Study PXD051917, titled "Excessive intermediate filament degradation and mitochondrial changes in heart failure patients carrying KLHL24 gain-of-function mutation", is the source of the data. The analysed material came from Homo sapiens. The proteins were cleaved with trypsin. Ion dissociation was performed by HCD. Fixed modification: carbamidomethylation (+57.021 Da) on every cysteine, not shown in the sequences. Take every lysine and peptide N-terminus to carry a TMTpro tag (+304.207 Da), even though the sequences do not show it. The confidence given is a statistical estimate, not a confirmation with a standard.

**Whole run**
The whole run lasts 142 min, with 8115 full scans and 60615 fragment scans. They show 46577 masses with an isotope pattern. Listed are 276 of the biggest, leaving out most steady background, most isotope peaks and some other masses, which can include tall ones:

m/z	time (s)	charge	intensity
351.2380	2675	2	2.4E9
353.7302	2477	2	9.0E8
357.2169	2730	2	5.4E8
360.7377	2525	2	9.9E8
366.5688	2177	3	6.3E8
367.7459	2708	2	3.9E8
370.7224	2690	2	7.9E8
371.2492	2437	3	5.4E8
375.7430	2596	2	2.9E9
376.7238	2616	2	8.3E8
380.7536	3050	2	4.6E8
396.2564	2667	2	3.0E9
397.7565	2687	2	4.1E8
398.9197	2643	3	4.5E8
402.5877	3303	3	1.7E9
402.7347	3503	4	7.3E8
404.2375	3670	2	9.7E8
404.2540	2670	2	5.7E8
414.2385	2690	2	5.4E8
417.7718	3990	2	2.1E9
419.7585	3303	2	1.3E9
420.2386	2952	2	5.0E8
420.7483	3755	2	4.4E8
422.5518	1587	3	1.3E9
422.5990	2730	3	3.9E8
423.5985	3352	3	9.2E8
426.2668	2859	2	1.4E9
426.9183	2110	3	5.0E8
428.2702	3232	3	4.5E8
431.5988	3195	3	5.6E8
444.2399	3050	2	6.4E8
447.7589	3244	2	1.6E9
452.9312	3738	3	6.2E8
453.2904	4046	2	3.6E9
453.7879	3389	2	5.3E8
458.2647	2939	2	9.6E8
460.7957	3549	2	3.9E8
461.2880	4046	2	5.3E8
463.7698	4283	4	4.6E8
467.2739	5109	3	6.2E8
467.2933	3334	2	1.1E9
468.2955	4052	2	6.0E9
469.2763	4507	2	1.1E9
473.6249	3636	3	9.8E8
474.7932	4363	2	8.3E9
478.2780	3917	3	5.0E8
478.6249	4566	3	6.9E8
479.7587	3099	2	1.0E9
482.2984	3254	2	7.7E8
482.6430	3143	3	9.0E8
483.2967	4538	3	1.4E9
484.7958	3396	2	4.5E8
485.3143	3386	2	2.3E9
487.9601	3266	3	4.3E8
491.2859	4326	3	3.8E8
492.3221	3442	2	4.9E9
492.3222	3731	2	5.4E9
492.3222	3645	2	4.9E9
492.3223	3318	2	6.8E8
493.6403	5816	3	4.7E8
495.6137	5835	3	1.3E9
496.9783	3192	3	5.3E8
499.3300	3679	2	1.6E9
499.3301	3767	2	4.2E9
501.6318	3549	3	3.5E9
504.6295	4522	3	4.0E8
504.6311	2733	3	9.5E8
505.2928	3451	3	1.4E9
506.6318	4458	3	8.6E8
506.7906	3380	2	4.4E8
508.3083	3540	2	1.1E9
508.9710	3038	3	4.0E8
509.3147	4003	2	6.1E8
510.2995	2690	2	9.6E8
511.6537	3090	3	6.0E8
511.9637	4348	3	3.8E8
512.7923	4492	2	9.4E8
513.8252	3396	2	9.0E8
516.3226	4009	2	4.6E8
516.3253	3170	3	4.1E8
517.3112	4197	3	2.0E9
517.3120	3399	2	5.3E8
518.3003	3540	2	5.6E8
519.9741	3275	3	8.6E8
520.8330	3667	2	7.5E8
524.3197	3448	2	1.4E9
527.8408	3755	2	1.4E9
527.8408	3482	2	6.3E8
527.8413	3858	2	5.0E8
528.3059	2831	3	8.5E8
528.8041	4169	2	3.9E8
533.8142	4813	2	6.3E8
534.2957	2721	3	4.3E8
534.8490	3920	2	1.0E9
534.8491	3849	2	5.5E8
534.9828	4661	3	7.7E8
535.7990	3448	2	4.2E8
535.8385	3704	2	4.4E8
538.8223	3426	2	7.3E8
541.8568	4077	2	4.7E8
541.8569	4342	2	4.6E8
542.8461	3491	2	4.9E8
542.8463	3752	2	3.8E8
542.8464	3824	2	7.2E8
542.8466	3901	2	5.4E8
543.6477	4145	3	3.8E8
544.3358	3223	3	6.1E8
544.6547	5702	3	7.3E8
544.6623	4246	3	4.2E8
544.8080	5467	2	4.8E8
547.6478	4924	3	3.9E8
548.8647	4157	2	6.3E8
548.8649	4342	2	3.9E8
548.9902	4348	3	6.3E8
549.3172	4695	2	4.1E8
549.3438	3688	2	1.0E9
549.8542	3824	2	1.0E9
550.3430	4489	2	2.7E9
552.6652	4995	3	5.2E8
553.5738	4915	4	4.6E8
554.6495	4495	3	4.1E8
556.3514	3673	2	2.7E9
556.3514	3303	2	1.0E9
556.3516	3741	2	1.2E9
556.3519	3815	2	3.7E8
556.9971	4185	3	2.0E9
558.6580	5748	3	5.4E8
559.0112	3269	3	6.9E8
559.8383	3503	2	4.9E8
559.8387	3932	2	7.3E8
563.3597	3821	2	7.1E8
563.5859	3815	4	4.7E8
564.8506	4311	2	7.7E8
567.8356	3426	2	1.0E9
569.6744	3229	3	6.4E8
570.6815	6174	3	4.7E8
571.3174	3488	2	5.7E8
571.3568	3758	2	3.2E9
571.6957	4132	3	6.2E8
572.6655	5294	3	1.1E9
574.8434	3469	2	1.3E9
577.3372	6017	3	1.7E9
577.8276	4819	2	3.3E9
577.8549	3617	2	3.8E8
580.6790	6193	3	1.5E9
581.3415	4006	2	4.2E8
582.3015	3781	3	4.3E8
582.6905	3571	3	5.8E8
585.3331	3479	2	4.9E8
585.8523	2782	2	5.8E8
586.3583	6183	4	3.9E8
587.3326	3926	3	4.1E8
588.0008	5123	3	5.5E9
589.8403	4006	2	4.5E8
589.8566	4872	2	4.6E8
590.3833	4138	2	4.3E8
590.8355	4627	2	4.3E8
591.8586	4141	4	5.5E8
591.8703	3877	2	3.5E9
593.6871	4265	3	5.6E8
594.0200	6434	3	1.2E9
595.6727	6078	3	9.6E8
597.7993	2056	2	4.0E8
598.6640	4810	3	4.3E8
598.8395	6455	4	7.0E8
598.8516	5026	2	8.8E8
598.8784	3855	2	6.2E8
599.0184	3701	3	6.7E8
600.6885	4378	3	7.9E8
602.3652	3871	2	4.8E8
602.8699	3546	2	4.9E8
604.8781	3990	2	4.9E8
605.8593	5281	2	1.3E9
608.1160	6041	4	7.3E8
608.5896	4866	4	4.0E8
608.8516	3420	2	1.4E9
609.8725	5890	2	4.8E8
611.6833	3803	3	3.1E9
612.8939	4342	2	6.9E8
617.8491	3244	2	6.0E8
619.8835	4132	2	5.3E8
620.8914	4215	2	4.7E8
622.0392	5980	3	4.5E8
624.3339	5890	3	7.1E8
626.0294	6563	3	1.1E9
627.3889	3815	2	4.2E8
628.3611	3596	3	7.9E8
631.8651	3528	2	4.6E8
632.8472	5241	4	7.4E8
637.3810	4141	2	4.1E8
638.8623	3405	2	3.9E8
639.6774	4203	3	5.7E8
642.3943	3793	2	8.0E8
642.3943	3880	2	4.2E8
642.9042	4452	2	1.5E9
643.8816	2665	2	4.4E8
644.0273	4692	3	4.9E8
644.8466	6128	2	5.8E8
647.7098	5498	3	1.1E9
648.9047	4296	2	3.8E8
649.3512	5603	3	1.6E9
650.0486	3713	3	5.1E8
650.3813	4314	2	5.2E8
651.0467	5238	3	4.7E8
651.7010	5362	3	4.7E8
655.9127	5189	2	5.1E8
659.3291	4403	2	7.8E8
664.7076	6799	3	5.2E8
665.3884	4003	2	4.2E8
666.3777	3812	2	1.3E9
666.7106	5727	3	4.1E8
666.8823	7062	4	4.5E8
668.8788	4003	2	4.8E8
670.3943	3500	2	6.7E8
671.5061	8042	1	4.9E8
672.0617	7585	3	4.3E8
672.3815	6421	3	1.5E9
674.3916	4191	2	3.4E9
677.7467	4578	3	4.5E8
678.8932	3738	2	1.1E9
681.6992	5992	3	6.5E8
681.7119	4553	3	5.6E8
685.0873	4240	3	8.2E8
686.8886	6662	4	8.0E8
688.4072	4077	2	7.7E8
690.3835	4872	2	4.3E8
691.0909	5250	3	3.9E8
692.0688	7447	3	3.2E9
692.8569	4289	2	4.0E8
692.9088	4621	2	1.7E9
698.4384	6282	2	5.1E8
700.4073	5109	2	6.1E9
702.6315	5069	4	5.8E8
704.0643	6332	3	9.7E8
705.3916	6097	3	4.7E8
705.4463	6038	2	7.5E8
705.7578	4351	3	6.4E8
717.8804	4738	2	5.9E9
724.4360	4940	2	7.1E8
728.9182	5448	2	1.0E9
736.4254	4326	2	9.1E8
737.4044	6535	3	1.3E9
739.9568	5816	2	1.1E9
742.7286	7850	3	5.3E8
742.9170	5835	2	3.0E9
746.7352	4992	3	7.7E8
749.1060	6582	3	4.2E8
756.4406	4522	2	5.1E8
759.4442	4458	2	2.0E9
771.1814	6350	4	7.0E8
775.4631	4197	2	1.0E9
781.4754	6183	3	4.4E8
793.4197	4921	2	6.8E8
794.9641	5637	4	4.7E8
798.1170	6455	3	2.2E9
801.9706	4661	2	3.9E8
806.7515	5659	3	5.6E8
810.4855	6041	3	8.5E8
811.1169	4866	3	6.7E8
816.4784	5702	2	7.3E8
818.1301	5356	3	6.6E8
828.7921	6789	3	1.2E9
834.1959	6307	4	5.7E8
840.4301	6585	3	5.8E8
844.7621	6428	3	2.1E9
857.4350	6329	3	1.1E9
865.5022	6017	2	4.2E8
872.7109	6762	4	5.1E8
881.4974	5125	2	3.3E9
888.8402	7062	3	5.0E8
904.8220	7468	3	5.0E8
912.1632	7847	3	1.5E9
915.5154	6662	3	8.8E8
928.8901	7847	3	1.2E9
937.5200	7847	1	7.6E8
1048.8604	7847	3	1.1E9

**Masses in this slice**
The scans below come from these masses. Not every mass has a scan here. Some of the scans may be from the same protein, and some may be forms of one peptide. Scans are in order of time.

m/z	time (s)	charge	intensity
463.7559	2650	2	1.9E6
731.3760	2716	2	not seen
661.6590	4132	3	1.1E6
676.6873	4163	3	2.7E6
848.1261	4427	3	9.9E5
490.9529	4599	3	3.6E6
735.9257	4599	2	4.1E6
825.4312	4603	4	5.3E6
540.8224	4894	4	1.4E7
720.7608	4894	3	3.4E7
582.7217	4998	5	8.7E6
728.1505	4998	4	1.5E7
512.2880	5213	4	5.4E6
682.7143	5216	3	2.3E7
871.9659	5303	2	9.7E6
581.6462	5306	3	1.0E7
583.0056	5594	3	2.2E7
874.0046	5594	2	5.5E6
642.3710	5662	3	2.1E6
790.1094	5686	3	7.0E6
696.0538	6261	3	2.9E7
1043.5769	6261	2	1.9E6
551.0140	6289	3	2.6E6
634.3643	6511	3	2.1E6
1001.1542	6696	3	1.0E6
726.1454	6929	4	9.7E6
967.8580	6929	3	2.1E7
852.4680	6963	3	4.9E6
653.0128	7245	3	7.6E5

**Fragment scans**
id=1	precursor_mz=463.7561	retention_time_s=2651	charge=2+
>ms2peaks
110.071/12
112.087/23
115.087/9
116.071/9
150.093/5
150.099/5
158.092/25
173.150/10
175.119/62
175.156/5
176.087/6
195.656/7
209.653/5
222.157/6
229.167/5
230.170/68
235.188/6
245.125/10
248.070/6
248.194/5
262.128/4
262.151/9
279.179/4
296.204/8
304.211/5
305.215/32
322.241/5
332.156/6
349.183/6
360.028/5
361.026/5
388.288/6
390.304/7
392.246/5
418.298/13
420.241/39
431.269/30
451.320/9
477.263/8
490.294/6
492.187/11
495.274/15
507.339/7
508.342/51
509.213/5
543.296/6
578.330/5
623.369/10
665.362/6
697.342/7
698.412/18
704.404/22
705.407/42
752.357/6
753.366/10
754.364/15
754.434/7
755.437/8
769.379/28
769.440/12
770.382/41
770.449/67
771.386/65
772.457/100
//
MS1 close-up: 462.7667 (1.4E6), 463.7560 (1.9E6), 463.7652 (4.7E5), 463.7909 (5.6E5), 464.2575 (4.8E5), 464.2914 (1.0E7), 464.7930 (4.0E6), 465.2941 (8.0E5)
Shortlist: no confident match

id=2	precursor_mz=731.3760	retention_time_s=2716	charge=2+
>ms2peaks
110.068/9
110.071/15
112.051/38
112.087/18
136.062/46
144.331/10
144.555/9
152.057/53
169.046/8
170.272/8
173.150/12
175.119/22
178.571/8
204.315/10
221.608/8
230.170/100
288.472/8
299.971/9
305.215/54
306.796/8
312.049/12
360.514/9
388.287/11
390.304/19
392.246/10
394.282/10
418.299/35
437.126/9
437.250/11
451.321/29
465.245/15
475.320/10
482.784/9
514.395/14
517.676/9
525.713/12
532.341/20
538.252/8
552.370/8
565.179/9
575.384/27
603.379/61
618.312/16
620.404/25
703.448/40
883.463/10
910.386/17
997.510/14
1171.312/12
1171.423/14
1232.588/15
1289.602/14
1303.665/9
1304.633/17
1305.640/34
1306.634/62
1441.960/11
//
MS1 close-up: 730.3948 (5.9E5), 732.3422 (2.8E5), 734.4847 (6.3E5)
Shortlist:
1. CNCGNTK, probability 90%
Source protein: NF-X1-type zinc finger protein NFXL1 (NFXL1, Q6ZNB6)
Interpreted peaks: 451.32 y1, 552.37 y2, 883.46 y5, 997.51 y6, 465.25 b1, 910.39 b5, 437.25 a1, 305.22 whole tag

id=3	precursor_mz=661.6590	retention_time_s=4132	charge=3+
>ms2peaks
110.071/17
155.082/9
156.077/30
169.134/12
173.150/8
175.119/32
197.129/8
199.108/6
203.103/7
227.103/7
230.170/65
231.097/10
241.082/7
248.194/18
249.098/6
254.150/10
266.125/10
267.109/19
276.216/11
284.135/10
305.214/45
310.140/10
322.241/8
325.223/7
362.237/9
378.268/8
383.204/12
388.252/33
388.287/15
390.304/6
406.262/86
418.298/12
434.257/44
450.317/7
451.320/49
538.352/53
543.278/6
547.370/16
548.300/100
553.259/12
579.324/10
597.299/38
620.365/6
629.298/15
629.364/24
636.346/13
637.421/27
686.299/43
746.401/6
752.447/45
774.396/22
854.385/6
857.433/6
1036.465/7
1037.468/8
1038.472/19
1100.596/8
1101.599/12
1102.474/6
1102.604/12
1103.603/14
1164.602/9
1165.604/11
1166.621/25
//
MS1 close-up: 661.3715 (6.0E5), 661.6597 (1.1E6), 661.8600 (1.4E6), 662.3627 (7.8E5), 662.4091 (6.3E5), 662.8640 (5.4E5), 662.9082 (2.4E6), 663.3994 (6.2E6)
Shortlist:
1. ENPETEEDVGPVVQH, probability 99%
Source protein: Integrin alpha-V (ITGAV, P06756)
Interpreted peaks: 156.08 y1, 284.14 y2, 383.20 y3, 579.32 y5, 636.35 y6, 434.26 b1, 548.30 b2, 774.40 b4, 266.13 y2-H2O, 267.11 y2-NH3, 857.43 b5-H2O, 406.26 a1, 746.40 a4, 254.15 int(VGP), 110.07 imm H, 305.21 whole tag

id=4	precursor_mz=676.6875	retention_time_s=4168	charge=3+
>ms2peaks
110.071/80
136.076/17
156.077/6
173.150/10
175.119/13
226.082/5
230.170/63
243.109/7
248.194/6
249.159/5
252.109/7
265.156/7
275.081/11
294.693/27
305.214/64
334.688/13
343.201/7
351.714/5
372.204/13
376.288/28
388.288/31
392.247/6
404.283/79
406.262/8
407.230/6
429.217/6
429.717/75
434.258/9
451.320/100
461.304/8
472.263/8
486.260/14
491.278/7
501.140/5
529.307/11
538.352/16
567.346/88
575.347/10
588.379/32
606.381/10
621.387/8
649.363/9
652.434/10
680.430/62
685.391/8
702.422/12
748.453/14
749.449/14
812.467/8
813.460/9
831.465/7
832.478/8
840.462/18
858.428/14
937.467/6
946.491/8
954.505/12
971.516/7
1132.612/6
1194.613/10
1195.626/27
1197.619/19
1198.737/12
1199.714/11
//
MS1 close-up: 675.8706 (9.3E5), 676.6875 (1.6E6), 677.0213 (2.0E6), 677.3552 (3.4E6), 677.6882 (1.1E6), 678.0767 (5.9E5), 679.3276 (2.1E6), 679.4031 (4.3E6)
Shortlist:
1. VYLCNQDENHK, probability 99%
Source protein: Desmocollin-2 (DSC2, Q02487)
Interpreted peaks: 451.32 y1, 588.38 y2, 294.69 y2++, 702.42 y3, 351.71 y3++, 831.47 y4, 946.49 y5, 404.28 b1, 567.35 b2, 680.43 b3, 840.46 b4, 954.51 b5, 685.39 y3-NH3, 343.20 y3-NH3++, 813.46 y4-H2O, 407.23 y4-H2O++, 376.29 a1, 652.43 a3, 812.47 a4, 243.11 int(NQ), 252.11 int(NH), 275.08 int(CN), 110.07 imm H, 136.08 imm Y, 305.21 whole tag

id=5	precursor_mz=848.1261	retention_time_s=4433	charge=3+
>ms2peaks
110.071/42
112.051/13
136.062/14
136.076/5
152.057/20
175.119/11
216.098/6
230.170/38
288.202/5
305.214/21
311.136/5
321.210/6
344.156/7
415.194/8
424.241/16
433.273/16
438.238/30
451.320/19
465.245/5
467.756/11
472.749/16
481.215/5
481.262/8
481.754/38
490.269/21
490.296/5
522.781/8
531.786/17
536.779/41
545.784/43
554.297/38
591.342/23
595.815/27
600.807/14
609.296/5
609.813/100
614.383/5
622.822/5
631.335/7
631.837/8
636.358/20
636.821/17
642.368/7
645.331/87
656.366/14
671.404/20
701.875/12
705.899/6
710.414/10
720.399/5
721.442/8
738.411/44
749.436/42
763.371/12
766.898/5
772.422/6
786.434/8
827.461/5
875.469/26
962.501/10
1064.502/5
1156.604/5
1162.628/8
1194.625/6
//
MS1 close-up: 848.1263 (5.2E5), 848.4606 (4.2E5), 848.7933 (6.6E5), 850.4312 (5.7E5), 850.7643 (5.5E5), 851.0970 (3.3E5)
Shortlist:
1. MKENAEVGTTSN(+0.98)GYK, probability 85%
2. something unlisted, probability 15%
Source protein: Desmocollin-2 (DSC2, Q02487)
Interpreted peaks: 451.32 y1, 614.38 y2, 671.40 y3, 786.43 y4, 656.37 b6++, 705.90 b7++, 490.30 b3-H2O++, 136.08 imm Y, 305.21 whole tag

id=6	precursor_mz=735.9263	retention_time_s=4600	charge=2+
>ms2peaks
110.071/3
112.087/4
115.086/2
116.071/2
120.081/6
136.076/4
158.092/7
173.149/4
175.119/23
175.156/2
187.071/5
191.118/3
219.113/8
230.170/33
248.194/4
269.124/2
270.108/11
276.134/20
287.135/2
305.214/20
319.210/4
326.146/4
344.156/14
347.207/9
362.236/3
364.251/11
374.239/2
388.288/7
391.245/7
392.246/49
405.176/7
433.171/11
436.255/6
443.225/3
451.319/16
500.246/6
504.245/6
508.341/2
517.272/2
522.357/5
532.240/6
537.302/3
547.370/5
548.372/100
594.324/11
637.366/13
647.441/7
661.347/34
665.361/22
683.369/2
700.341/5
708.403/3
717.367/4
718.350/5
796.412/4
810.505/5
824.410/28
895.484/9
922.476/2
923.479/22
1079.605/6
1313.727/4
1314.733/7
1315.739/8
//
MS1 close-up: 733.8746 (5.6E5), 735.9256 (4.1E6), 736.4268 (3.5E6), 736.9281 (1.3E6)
Shortlist:
1. SPGDYVPK, probability 99%
Source protein: Prostamide/prostaglandin F synthase (PRXL2B, Q8TBF2)
Interpreted peaks: 451.32 y1, 548.37 y2, 647.44 y3, 810.51 y4, 1079.61 y7, 392.25 b1, 661.35 b4, 824.41 b5, 923.48 b6, 364.25 a1, 796.41 a5, 895.48 a6, 270.11 int(PGD), 433.17 int(PGDY), 532.24 int(PGDYV), 136.08 imm Y, 305.21 whole tag

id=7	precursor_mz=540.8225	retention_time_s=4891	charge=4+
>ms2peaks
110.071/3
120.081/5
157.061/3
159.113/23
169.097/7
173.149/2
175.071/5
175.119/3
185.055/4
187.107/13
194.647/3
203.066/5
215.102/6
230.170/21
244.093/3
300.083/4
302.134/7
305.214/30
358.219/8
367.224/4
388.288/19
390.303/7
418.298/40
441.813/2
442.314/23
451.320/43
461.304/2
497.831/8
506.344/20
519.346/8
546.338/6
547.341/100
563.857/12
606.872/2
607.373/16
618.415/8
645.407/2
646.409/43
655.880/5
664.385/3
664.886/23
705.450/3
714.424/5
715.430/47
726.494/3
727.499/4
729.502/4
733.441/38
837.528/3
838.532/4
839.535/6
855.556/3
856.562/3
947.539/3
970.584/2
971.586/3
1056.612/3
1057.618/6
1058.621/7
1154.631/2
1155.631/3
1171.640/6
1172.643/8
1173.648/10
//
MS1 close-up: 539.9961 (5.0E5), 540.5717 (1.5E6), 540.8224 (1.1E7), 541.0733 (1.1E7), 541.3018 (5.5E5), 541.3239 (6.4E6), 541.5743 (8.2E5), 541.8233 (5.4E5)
Shortlist:
1. LEVSVDSDQKK, probability 99%
Source protein: Integrin alpha-V (ITGAV, P06756)
Interpreted peaks: 451.32 y1, 442.31 y2++, 506.34 y3++, 563.86 y4++, 607.37 y5++, 664.89 y6++, 714.42 y7++, 418.30 b1, 547.34 b2, 646.41 b3, 733.44 b4, 947.54 b6, 497.83 y3-NH3++, 655.88 y6-H2O++, 715.43 b4-H2O, 390.30 a1, 519.35 a2, 618.42 a3, 705.45 a4, 159.11 int(VS-CO), 169.10 int(VS-H2O), 175.07 int(DS-CO), 185.06 int(DS-H2O), 187.11 int(VS), 203.07 int(DS), 215.10 int(VD), 244.09 int(DQ), 302.13 int(SVD), 305.21 whole tag

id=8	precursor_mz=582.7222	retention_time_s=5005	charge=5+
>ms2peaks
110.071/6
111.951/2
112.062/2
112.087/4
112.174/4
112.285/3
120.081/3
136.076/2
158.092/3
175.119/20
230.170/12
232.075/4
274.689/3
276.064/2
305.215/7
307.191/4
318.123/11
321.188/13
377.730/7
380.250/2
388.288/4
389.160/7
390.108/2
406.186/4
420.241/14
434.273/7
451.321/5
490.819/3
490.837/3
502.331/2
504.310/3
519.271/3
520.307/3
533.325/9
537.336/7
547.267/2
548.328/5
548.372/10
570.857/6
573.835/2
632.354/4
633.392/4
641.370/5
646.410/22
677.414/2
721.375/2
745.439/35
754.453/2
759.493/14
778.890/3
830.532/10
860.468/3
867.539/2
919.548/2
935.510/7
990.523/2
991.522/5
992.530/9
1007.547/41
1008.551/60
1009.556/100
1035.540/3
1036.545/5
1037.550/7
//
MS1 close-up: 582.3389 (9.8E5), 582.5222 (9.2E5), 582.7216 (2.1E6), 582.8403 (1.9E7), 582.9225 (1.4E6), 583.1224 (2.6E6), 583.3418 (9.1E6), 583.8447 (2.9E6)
Shortlist:
1. QAHILLDCGEDNVCKPK, probability 99%
Source protein: Integrin alpha-V (ITGAV, P06756)
Interpreted peaks: 451.32 y1, 548.37 y2, 274.69 y2++, 490.84 y3++, 570.86 y4++, 677.41 y6++, 504.31 b2, 641.37 b3, 321.19 b3++, 754.45 b4, 377.73 b4++, 867.54 b5, 434.27 b5++, 490.82 b6++, 548.33 b7++, 721.38 b10++, 778.89 b11++, 110.07 imm H, 305.22 whole tag
Further peaks fit a co-eluting peptide: DILIACR [z=2] - 175.12 y1, 406.19 y3, 519.27 y4, 533.33 b2, 632.35 y5, 646.41 b3, 745.44 y6, 759.49 b4, 830.53 b5

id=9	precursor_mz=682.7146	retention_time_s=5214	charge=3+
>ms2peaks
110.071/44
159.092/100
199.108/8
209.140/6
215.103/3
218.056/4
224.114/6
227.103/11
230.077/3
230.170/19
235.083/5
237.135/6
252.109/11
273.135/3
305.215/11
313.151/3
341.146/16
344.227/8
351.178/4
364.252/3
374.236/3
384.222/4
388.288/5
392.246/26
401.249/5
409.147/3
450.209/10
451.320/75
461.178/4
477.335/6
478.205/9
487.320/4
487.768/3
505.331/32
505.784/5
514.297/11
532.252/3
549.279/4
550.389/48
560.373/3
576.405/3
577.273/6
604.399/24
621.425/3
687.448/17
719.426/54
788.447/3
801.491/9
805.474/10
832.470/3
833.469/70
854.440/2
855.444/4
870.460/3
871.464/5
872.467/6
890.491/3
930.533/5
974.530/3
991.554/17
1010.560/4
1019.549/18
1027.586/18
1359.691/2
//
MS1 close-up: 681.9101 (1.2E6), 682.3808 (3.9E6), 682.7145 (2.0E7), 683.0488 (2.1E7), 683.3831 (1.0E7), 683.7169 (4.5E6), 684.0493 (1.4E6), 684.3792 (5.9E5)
Shortlist:
1. SIVDNWPENHVK, probability 99%
Source protein: NAD-dependent malic enzyme, mitochondrial (ME2, P23368)
Interpreted peaks: 451.32 y1, 550.39 y2, 687.45 y3, 344.23 y3++, 801.49 y4, 401.25 y4++, 930.53 y5, 1027.59 y6, 514.30 y6++, 392.25 b1, 505.33 b2, 604.40 b3, 719.43 b4, 833.47 b5, 1019.55 b6, 1359.69 b9, 1010.56 y6-NH3, 505.78 y6-NH3++, 487.32 b2-H2O, 364.25 a1, 477.34 a2, 576.41 a3, 805.47 a5, 991.55 a6, 199.11 int(PE-CO), 209.14 int(HV-CO), 215.10 int(VD), 224.11 int(NH-CO), 227.10 int(PE), 230.08 int(DN), 237.14 int(HV), 252.11 int(NH), 341.15 int(PEN), 351.18 int(NHV), 478.21 int(PENH), 577.27 int(PENHV), 110.07 imm H, 159.09 imm W, 305.22 whole tag

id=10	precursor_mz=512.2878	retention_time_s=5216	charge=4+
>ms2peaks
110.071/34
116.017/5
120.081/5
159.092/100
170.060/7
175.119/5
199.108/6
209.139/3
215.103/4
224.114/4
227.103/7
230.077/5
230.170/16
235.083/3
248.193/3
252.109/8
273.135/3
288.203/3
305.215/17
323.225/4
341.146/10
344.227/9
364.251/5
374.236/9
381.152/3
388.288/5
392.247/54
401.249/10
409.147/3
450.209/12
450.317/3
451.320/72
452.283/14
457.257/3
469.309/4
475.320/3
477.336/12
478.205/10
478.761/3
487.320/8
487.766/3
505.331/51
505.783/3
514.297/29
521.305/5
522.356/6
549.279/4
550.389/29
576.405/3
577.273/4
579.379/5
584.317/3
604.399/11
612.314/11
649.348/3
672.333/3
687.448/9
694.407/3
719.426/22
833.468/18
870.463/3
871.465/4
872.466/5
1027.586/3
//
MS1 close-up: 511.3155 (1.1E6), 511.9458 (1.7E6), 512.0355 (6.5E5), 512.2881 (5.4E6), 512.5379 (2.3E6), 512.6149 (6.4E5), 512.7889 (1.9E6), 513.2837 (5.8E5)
The same neutral mass as scan 9, in a different charge state and at about the same time. Recurring here: scan 9's b5, y1, y2, y3, y3++, y4++, y6 and y6++.
Shortlist:
1. SIVDNWPENHVK, probability 99%
Source protein: NAD-dependent malic enzyme, mitochondrial (ME2, P23368)
Interpreted peaks: 451.32 y1, 550.39 y2, 687.45 y3, 344.23 y3++, 401.25 y4++, 1027.59 y6, 514.30 y6++, 392.25 b1, 505.33 b2, 604.40 b3, 719.43 b4, 833.47 b5, 457.26 y5-NH3++, 505.78 y6-NH3++, 487.32 b2-H2O, 364.25 a1, 477.34 a2, 576.41 a3, 199.11 int(PE-CO), 215.10 int(VD), 224.11 int(NH-CO), 227.10 int(PE), 230.08 int(DN), 252.11 int(NH), 341.15 int(PEN), 381.15 int(ENH), 478.21 int(PENH), 577.27 int(PENHV), 110.07 imm H, 159.09 imm W, 305.22 whole tag

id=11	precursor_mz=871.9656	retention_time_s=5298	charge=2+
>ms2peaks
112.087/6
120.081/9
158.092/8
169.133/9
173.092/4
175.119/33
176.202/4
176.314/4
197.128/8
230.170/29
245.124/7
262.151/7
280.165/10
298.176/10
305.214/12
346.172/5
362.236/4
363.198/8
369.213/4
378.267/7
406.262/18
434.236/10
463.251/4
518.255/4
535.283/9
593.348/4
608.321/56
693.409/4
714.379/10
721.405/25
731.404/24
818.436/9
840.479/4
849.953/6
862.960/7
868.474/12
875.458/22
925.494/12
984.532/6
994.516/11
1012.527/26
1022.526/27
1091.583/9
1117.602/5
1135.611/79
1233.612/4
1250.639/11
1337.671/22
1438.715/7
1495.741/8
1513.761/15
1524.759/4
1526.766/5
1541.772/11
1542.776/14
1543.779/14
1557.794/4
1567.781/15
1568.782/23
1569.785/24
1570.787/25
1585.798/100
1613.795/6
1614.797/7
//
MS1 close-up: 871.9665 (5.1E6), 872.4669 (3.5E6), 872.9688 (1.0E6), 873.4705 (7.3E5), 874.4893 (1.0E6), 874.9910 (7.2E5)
Shortlist:
1. TSDIFGSPVTATSR, probability 99%
Source protein: Jupiter microtubule associated homolog 2 (JPT2, Q9H910)
Interpreted peaks: 175.12 y1, 262.15 y2, 363.20 y3, 434.24 y4, 535.28 y5, 731.40 y7, 818.44 y8, 875.46 y9, 1022.53 y10, 1135.61 y11, 1250.64 y12, 1337.67 y13, 406.26 b1, 608.32 b3, 721.41 b4, 868.47 b5, 925.49 b6, 1012.53 b7, 158.09 y1-NH3, 245.12 y2-NH3, 346.17 y3-NH3, 518.26 y5-NH3, 714.38 y7-NH3, 1117.60 y11-H2O, 1233.61 y12-NH3, 994.52 b7-H2O, 378.27 a1, 693.41 a4, 840.48 a5, 984.53 a7, 862.96 precursor-H2O++, 169.13 int(PV-CO), 173.09 int(TA), 197.13 int(PV), 280.17 int(PVT-H2O), 298.18 int(PVT), 369.21 int(PVTA), 112.09 imm R-NH3, 120.08 imm F, 305.21 whole tag

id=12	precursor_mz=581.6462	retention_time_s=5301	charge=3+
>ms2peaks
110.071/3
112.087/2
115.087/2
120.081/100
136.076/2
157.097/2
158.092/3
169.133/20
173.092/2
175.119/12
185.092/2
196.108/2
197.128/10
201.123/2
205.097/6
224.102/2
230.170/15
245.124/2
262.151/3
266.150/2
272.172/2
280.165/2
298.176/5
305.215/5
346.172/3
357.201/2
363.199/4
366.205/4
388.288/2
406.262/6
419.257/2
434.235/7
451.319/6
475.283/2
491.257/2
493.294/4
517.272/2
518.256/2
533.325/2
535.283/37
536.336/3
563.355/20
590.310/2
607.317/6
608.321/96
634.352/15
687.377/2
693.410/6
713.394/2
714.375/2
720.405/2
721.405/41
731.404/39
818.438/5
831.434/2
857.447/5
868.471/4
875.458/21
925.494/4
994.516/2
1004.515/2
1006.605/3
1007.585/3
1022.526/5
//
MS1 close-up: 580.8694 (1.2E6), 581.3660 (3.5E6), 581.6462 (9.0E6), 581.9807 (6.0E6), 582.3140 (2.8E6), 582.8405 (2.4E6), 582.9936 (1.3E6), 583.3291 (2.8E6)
Same neutral mass as scan 11, in a different charge state and at about the same time. Shared peaks include scan 11's y2, y3, y4, y5, y7, y8, y9 and y10.
Shortlist:
1. TSDIFGSPVTATSR, probability 99%
Source protein: Jupiter microtubule associated homolog 2 (JPT2, Q9H910)
Interpreted peaks: 175.12 y1, 262.15 y2, 363.20 y3, 434.24 y4, 535.28 y5, 634.35 y6, 731.40 y7, 366.21 y7++, 818.44 y8, 875.46 y9, 1022.53 y10, 406.26 b1, 493.29 b2, 608.32 b3, 721.41 b4, 868.47 b5, 925.49 b6, 158.09 y1-NH3, 245.12 y2-NH3, 346.17 y3-NH3, 517.27 y5-H2O, 518.26 y5-NH3, 713.39 y7-H2O, 714.38 y7-NH3, 357.20 y7-H2O++, 857.45 y9-H2O, 1004.52 y10-H2O, 475.28 b2-H2O, 590.31 b3-H2O, 994.52 b7-H2O, 693.41 a4, 157.10 int(SP-CO), 169.13 int(PV-CO), 173.09 int(TA), 185.09 int(SP), 197.13 int(PV), 201.12 int(VT), 205.10 int(FG), 280.17 int(PVT-H2O), 298.18 int(PVT), 112.09 imm R-NH3, 120.08 imm F, 305.22 whole tag

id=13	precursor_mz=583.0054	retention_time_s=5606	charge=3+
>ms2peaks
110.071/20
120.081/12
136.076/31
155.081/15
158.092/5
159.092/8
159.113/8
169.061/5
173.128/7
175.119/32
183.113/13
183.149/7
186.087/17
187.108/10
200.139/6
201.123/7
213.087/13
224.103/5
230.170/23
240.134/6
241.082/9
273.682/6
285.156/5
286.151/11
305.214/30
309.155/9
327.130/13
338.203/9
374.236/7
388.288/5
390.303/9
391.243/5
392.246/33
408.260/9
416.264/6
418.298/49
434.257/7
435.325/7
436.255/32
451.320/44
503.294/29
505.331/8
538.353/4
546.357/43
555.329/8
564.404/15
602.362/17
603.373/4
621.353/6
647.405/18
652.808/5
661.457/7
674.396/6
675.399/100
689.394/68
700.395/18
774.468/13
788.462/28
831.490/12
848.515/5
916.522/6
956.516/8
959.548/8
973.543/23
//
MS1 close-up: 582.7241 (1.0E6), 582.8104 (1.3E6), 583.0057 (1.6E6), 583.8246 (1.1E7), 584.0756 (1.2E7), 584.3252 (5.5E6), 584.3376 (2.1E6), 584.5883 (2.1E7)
Shortlist:
1. LQEVGQVSVSLQR, probability 99%
Source protein: Integrin alpha-V (ITGAV, P06756)
Interpreted peaks: 175.12 y1, 416.26 y3, 503.29 y4, 602.36 y5, 689.39 y6, 788.46 y7, 916.52 y8, 973.54 y9, 418.30 b1, 546.36 b2, 675.40 b3, 774.47 b4, 831.49 b5, 959.55 b6, 158.09 y1-NH3, 286.15 y2-NH3, 956.52 y9-NH3, 390.30 a1, 647.41 a3, 159.11 int(VS-CO), 173.13 int(SL-CO), 183.11 int(SL-H2O), 186.09 int(GQ), 187.11 int(VS), 201.12 int(SL), 285.16 int(VGQ), 305.21 whole tag

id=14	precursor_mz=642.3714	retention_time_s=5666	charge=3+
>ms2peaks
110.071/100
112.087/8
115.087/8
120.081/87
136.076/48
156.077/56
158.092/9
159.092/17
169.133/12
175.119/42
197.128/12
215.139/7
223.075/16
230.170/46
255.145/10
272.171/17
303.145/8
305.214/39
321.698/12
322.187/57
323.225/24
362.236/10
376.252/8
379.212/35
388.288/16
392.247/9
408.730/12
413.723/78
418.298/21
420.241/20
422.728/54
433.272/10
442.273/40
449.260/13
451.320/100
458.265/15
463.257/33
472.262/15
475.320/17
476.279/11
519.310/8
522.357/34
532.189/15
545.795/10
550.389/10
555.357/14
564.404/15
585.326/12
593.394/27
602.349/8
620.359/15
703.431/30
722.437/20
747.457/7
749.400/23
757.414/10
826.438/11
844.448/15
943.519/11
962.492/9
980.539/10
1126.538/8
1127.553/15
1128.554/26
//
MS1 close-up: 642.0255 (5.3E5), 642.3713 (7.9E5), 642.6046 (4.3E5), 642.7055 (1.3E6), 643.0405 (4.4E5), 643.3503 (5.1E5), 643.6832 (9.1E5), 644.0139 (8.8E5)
Shortlist:
1. HISDSVFLEAAK, probability 99%
Source protein: NAD-dependent malic enzyme, mitochondrial (ME2, P23368)
Interpreted peaks: 451.32 y1, 522.36 y2, 593.39 y3, 722.44 y4, 442.27 b1, 555.36 b2, 321.70 b3++, 757.41 b4, 379.21 b4++, 844.45 b5, 422.73 b5++, 943.52 b6, 472.26 b6++, 545.80 b7++, 826.44 b5-H2O, 413.72 b5-H2O++, 463.26 b6-H2O++, 110.07 imm H, 120.08 imm F, 305.21 whole tag

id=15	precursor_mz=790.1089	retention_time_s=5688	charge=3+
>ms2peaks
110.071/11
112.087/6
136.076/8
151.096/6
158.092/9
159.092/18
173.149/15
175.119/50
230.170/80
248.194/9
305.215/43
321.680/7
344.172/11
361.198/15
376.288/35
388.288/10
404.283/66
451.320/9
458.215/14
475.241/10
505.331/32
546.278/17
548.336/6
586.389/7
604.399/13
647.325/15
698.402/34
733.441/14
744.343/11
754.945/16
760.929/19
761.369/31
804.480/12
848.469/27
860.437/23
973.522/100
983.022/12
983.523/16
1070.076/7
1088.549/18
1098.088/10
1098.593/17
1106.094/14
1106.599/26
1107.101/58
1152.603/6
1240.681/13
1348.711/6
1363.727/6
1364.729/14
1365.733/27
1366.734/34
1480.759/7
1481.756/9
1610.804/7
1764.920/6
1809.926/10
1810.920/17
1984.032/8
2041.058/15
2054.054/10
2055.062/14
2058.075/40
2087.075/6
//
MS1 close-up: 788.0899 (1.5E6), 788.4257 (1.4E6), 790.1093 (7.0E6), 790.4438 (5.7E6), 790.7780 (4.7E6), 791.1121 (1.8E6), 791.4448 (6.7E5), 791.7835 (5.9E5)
Shortlist:
1. VTVEDKDLVNTANWR, probability 99%
Source protein: Desmocollin-2 (DSC2, Q02487)
Interpreted peaks: 175.12 y1, 361.20 y2, 475.24 y3, 546.28 y4, 647.33 y5, 761.37 y6, 860.44 y7, 973.52 y8, 1088.55 y9, 760.93 y10++, 1764.92 y12, 983.02 y14++, 404.28 b1, 505.33 b2, 604.40 b3, 733.44 b4, 848.47 b5, 698.40 b7++, 754.95 b8++, 804.48 b9++, 158.09 y1-NH3, 344.17 y2-NH3, 458.22 y3-NH3, 744.34 y6-NH3, 586.39 b3-H2O, 376.29 a1, 548.34 int(DK), 112.09 imm R-NH3, 159.09 imm W, 305.22 whole tag, 983.52 y14++ iso1

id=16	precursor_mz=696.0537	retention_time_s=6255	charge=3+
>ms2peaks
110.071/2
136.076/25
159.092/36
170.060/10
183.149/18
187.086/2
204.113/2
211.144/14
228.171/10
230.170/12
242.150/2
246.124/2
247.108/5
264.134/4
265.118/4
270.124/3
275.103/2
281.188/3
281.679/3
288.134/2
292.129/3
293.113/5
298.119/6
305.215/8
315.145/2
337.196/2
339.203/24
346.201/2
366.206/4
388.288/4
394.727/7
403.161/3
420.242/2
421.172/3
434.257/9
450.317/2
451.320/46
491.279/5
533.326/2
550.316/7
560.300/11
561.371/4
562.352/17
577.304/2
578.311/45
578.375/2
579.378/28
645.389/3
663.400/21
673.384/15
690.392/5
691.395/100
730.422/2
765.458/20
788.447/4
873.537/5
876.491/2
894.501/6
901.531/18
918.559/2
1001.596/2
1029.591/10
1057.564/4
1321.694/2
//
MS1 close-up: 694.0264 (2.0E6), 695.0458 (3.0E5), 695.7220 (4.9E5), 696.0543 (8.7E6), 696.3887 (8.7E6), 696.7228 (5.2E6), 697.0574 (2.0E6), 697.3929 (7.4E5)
Shortlist:
1. EGSLPLQYEWQK, probability 99%
Source protein: Coxsackievirus and adenovirus receptor (CXADR, P78310)
Interpreted peaks: 451.32 y1, 579.38 y2, 765.46 y3, 894.50 y4, 1057.56 y5, 434.26 b1, 491.28 b2, 578.31 b3, 691.40 b4, 788.45 b5, 901.53 b6, 1029.59 b7, 1321.69 b9, 561.37 y2-H2O, 562.35 y2-NH3, 281.68 y2-NH3++, 876.49 y4-H2O, 560.30 b3-H2O, 673.38 b4-H2O, 550.32 a3, 663.40 a4, 873.54 a6, 1001.60 a7, 183.15 int(LP-CO), 211.14 int(LP), 242.15 int(LQ), 264.13 int(QY-CO), 265.12 int(YE-CO), 275.10 int(YE-H2O), 292.13 int(QY), 293.11 int(YE), 315.15 int(WQ), 339.20 int(PLQ), 403.16 int(QYE-H2O), 421.17 int(QYE), 136.08 imm Y, 159.09 imm W, 305.22 whole tag

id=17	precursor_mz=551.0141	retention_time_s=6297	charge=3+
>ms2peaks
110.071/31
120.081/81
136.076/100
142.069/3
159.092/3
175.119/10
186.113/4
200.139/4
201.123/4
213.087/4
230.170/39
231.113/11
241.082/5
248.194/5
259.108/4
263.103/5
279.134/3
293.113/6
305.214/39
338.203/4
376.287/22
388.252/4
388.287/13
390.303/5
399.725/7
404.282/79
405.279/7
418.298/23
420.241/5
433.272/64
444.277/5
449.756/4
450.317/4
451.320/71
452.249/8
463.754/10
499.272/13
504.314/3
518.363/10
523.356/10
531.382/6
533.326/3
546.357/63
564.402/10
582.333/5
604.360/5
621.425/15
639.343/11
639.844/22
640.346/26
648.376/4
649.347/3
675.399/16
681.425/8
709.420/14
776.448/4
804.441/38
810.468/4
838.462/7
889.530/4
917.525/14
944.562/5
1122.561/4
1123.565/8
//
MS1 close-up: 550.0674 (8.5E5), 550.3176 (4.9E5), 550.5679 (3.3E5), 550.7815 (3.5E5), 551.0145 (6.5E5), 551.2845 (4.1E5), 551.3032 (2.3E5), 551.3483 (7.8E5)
Shortlist:
1. LQEELIAVK, probability 99%
Source protein: Ecotropic viral integration site 5 protein homolog (EVI5, O60447)
Interpreted peaks: 451.32 y1, 621.43 y3, 418.30 b1, 546.36 b2, 675.40 b3, 804.44 b4, 917.53 b5, 390.30 a1, 518.36 a2, 776.45 a4, 889.53 a5, 305.21 whole tag

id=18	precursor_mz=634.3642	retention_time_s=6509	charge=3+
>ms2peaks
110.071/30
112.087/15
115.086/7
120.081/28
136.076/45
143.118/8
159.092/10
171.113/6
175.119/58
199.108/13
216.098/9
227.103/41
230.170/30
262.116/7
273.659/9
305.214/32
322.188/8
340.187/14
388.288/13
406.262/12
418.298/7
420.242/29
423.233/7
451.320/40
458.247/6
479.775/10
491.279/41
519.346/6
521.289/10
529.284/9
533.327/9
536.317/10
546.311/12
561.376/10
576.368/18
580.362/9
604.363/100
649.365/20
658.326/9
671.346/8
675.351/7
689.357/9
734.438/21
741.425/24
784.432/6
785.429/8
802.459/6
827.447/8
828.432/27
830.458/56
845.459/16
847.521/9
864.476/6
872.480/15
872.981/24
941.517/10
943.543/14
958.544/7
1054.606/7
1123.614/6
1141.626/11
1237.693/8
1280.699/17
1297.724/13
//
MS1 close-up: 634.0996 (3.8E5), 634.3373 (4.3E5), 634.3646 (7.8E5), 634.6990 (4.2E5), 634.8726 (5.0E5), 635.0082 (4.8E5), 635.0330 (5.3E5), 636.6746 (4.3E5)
Shortlist:
1. DALPELLGLEAGSRR, probability 99%
Source protein: Ribosome biogenesis protein SLX9 homolog (SLX9, Q9NSI2)
Interpreted peaks: 175.12 y1, 546.31 y5, 273.66 y5++, 675.35 y6, 845.46 y8, 423.23 y8++, 958.54 y9, 479.78 y9++, 536.32 y10++, 1297.72 y12, 649.37 y12++, 741.43 y14++, 420.24 b1, 491.28 b2, 604.36 b3, 830.46 b5, 943.54 b6, 458.25 y4-NH3, 529.28 y5-NH3, 658.33 y6-NH3, 827.45 y8-H2O, 828.43 y8-NH3, 941.52 y9-NH3, 1054.61 y10-NH3, 1280.70 y12-NH3, 576.37 a3, 802.46 a5, 143.12 int(LG-CO), 171.11 int(LG), 199.11 int(PE-CO), 216.10 int(AGS), 227.10 int(PE), 340.19 int(LPE), 112.09 imm R-NH3, 305.21 whole tag

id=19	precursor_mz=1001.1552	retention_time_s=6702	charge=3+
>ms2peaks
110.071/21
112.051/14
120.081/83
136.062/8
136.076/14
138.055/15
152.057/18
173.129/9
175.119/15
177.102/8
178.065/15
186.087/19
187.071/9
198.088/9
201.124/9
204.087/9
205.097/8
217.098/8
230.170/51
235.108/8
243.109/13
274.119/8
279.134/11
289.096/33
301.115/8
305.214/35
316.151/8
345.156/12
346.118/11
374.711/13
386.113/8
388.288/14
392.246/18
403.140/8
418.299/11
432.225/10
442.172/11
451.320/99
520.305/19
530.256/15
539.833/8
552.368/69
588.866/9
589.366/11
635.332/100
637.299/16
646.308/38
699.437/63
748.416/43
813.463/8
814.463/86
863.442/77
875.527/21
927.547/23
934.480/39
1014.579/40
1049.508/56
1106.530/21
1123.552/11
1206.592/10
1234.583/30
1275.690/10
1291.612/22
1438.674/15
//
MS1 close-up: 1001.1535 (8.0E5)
Shortlist:
1. SQDIDADGQGFCQGGFSIDFTK, probability 99%
Source protein: Integrin alpha-V (ITGAV, P06756)
Interpreted peaks: 451.32 y1, 552.37 y2, 699.44 y3, 814.46 y4, 927.55 y5, 1014.58 y6, 1275.69 y9, 392.25 b1, 520.31 b2, 635.33 b3, 748.42 b4, 863.44 b5, 934.48 b6, 1049.51 b7, 1106.53 b8, 1234.58 b9, 1291.61 b10, 1438.67 b11, 1206.59 a9, 173.13 int(SI-CO), 177.10 int(GF-CO), 186.09 int(GQ), 187.07 int(DA), 201.12 int(SI), 205.10 int(GF), 217.10 int(FS-H2O), 235.11 int(FS), 243.11 int(GQG), 289.10 int(CQ), 301.12 int(DGQ), 316.15 int(SID), 346.12 int(CQG), 403.14 int(CQGG), 120.08 imm F, 305.21 whole tag

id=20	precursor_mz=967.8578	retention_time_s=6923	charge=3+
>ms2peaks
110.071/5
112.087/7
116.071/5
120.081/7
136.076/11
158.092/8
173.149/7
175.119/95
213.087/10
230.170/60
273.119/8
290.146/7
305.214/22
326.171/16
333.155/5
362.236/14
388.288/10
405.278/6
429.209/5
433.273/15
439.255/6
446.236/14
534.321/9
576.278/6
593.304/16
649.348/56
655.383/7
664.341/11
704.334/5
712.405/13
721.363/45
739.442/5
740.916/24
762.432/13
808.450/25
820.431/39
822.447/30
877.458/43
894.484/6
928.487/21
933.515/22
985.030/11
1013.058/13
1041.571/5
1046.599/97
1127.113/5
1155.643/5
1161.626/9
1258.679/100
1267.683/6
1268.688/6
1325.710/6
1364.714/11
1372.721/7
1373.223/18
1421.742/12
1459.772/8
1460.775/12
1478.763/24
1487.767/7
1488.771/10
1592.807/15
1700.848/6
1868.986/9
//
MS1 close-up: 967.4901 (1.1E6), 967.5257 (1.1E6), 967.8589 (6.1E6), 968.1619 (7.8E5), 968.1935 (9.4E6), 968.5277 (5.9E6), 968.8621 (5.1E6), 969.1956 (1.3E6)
Shortlist:
1. GATDIDKNGYPDLIVGAFGVDR, probability 99%
Source protein: Integrin alpha-V (ITGAV, P06756)
Interpreted peaks: 175.12 y1, 290.15 y2, 446.24 y4, 593.30 y5, 664.34 y6, 721.36 y7, 820.43 y8, 933.52 y9, 1046.60 y10, 1161.63 y11, 1258.68 y12, 1421.74 y13, 1478.76 y14, 1592.81 y15, 1013.06 y16++, 1127.11 y18++, 362.24 b1, 433.27 b2, 534.32 b3, 649.35 b4, 762.43 b5, 877.46 b6, 655.38 b7++, 712.41 b8++, 740.92 b9++, 822.45 b10++, 928.49 b12++, 985.03 b13++, 1041.57 b14++, 158.09 y1-NH3, 273.12 y2-NH3, 429.21 y4-NH3, 576.28 y5-NH3, 704.33 y7-NH3, 405.28 a2, 213.09 int(PD), 326.17 int(PDL), 333.16 int(GAFG), 439.26 int(PDLI), 112.09 imm R-NH3, 120.08 imm F, 136.08 imm Y, 305.21 whole tag

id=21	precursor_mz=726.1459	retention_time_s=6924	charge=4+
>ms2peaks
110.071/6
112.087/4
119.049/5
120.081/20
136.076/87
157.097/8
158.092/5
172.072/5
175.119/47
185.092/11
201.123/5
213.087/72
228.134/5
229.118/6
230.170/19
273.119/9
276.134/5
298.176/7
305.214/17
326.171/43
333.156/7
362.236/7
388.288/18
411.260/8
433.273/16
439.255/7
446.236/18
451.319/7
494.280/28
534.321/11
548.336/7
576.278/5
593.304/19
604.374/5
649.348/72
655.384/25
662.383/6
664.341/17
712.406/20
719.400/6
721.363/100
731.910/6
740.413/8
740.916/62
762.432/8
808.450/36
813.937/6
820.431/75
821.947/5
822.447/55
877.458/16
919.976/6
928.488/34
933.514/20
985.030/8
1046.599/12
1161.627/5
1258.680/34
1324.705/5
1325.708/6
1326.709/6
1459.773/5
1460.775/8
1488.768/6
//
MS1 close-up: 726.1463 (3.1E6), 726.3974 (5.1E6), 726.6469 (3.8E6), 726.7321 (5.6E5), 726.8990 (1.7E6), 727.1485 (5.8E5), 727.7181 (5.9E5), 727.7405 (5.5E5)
The same neutral mass as scan 20, at another charge and at about the same time. The peaks in common include that scan's y5, y6, y7, y8, y9, y10, y11 and y12.
Shortlist:
1. GATDIDKNGYPDLIVGAFGVDR, probability 99%
Source protein: Integrin alpha-V (ITGAV, P06756)
Interpreted peaks: 175.12 y1, 446.24 y4, 593.30 y5, 664.34 y6, 721.36 y7, 820.43 y8, 933.51 y9, 1046.60 y10, 1161.63 y11, 1258.68 y12, 362.24 b1, 433.27 b2, 534.32 b3, 649.35 b4, 762.43 b5, 877.46 b6, 655.38 b7++, 712.41 b8++, 740.92 b9++, 822.45 b10++, 928.49 b12++, 985.03 b13++, 158.09 y1-NH3, 273.12 y2-NH3, 576.28 y5-NH3, 731.91 b9-H2O++, 813.94 b10-NH3++, 919.98 b12-NH3++, 157.10 int(VG), 172.07 int(NG), 185.09 int(PD-CO), 201.12 int(DI-CO), 213.09 int(PD), 228.13 int(VGA), 229.12 int(DI), 276.13 int(GAF), 326.17 int(PDL), 333.16 int(GAFG), 439.26 int(PDLI), 548.34 int(DK), 604.37 int(KNG), 662.38 int(DKN), 719.40 int(DKNG), 112.09 imm R-NH3, 120.08 imm F, 136.08 imm Y, 305.21 whole tag

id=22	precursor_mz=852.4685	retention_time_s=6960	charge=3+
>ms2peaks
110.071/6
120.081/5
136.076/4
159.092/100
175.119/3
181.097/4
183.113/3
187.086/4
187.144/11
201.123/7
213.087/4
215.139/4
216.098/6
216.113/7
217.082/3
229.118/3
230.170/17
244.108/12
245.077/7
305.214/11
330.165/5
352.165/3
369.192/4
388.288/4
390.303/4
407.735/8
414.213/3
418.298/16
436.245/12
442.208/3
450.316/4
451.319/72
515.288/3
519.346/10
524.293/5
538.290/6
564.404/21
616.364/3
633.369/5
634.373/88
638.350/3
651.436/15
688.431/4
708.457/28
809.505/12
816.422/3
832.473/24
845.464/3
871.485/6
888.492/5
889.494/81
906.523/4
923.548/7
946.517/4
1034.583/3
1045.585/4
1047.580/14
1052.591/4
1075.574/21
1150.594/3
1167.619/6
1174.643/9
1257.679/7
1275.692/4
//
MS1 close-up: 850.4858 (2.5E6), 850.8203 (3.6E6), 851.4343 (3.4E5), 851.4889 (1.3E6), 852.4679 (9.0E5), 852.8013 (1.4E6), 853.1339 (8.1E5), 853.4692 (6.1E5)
Shortlist:
1. LTDPTGWVTIDENTGSIK, probability 99%
Source protein: Desmocollin-2 (DSC2, Q02487)
Interpreted peaks: 451.32 y1, 564.40 y2, 651.44 y3, 708.46 y4, 809.51 y5, 923.55 y6, 1052.59 y7, 1167.62 y8, 418.30 b1, 519.35 b2, 634.37 b3, 832.47 b5, 889.49 b6, 1075.57 b7, 1174.64 b8, 1275.69 b9, 906.52 y6-NH3, 1034.58 y7-H2O, 1150.59 y8-NH3, 616.36 b3-H2O, 871.49 b6-H2O, 1257.68 b9-H2O, 390.30 a1, 1047.58 a7, 183.11 int(VT-H2O), 187.14 int(TI-CO), 201.12 int(VT), 213.09 int(DP), 215.14 int(TI), 216.10 int(NT), 216.11 int(GW-CO), 217.08 int(TD), 229.12 int(ID), 244.11 int(GW), 245.08 int(DE), 330.17 int(TID), 442.21 int(PTGW), 159.09 imm W, 305.21 whole tag

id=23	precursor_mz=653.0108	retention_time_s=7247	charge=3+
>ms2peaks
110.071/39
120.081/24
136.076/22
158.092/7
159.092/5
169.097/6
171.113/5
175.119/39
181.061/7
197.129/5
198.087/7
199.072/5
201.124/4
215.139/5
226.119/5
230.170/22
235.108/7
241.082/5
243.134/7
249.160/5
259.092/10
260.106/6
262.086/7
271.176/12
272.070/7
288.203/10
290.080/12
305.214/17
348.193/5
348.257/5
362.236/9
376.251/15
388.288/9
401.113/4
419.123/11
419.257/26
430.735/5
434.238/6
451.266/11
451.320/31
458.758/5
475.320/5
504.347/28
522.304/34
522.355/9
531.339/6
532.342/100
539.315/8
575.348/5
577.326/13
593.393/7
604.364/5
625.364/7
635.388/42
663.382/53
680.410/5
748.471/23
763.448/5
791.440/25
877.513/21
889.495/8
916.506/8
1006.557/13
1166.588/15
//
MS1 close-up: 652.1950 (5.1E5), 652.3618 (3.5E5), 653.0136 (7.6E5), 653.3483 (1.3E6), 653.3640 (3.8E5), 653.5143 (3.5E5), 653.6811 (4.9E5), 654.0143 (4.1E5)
Shortlist:
1. GGLMQCEELIAYLR, probability 99%
Source protein: Integrin alpha-V (ITGAV, P06756)
Interpreted peaks: 175.12 y1, 288.20 y2, 451.27 y3, 522.30 y4, 635.39 y5, 748.47 y6, 877.51 y7, 1006.56 y8, 1166.59 y9, 362.24 b1, 419.26 b2, 532.34 b3, 663.38 b4, 791.44 b5, 158.09 y1-NH3, 271.18 y2-NH3, 434.24 y3-NH3, 504.35 a3, 763.45 a5, 171.11 int(GL), 215.14 int(EL-CO), 235.11 int(AY), 241.08 int(EE-H2O), 243.13 int(EL), 259.09 int(EE), 260.11 int(MQ), 262.09 int(CE-CO), 272.07 int(CE-H2O), 290.08 int(CE), 348.19 int(IAY), 401.11 int(CEE-H2O), 419.12 int(CEE), 136.08 imm Y, 305.21 whole tag

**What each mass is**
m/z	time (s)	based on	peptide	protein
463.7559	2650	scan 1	unknown	-
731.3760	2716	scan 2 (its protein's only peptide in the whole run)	CNCGNTK	NFXL1 (rests on one peptide)
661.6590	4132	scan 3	ENPETEEDVGPVVQH	ITGAV
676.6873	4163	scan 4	VYLCNQDENHK	DSC2
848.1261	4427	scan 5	MKENAEVGTTSN(+0.98)GYK	DSC2
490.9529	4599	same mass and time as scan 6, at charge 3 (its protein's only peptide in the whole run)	SPGDYVPK	PRXL2B (rests on one peptide)
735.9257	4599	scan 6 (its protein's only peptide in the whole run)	SPGDYVPK	PRXL2B (rests on one peptide)
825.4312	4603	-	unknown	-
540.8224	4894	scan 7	LEVSVDSDQKK	ITGAV
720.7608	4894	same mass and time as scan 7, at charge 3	LEVSVDSDQKK	ITGAV
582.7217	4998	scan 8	QAHILLDCGEDNVCKPK	ITGAV
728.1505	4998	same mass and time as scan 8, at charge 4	QAHILLDCGEDNVCKPK	ITGAV
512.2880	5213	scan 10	SIVDNWPENHVK	ME2
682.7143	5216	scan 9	SIVDNWPENHVK	ME2
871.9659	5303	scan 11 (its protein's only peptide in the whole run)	TSDIFGSPVTATSR	JPT2 (rests on one peptide)
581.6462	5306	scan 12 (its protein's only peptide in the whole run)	TSDIFGSPVTATSR	JPT2 (rests on one peptide)
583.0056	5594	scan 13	LQEVGQVSVSLQR	ITGAV
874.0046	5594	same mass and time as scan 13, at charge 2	LQEVGQVSVSLQR	ITGAV
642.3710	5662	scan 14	HISDSVFLEAAK	ME2
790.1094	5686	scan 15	VTVEDKDLVNTANWR	DSC2
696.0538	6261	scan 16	EGSLPLQYEWQK	CXADR
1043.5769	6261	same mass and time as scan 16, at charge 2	EGSLPLQYEWQK	CXADR
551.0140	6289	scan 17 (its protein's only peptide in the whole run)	LQEELIAVK	EVI5 (rests on one peptide)
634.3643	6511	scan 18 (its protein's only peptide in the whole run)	DALPELLGLEAGSRR	SLX9 (rests on one peptide)
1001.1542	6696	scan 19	SQDIDADGQGFCQGGFSIDFTK	ITGAV
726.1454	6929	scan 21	GATDIDKNGYPDLIVGAFGVDR	ITGAV
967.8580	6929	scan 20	GATDIDKNGYPDLIVGAFGVDR	ITGAV
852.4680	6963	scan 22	LTDPTGWVTIDENTGSIK	DSC2
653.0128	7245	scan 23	GGLMQCEELIAYLR	ITGAV

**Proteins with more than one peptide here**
- Scans 3, 7, 8, 13, 19, 20, 21 and 23: 7 peptides of Integrin alpha-V (ITGAV, P06756). These scans cover residues 174-195, 339-351, 440-461, 560-573, 619-646 and 794-808 of its 1048 residues.
- Scans 4, 5, 15 and 22: 4 peptides of Desmocollin-2 (DSC2, Q02487). These scans cover residues 376-390, 480-494, 511-528 and 838-848 of its 901 residues.
- Scans 9, 10 and 14: 2 peptides of NAD-dependent malic enzyme, mitochondrial (ME2, P23368). These scans cover residues 145-156 and 485-496 of its 584 residues.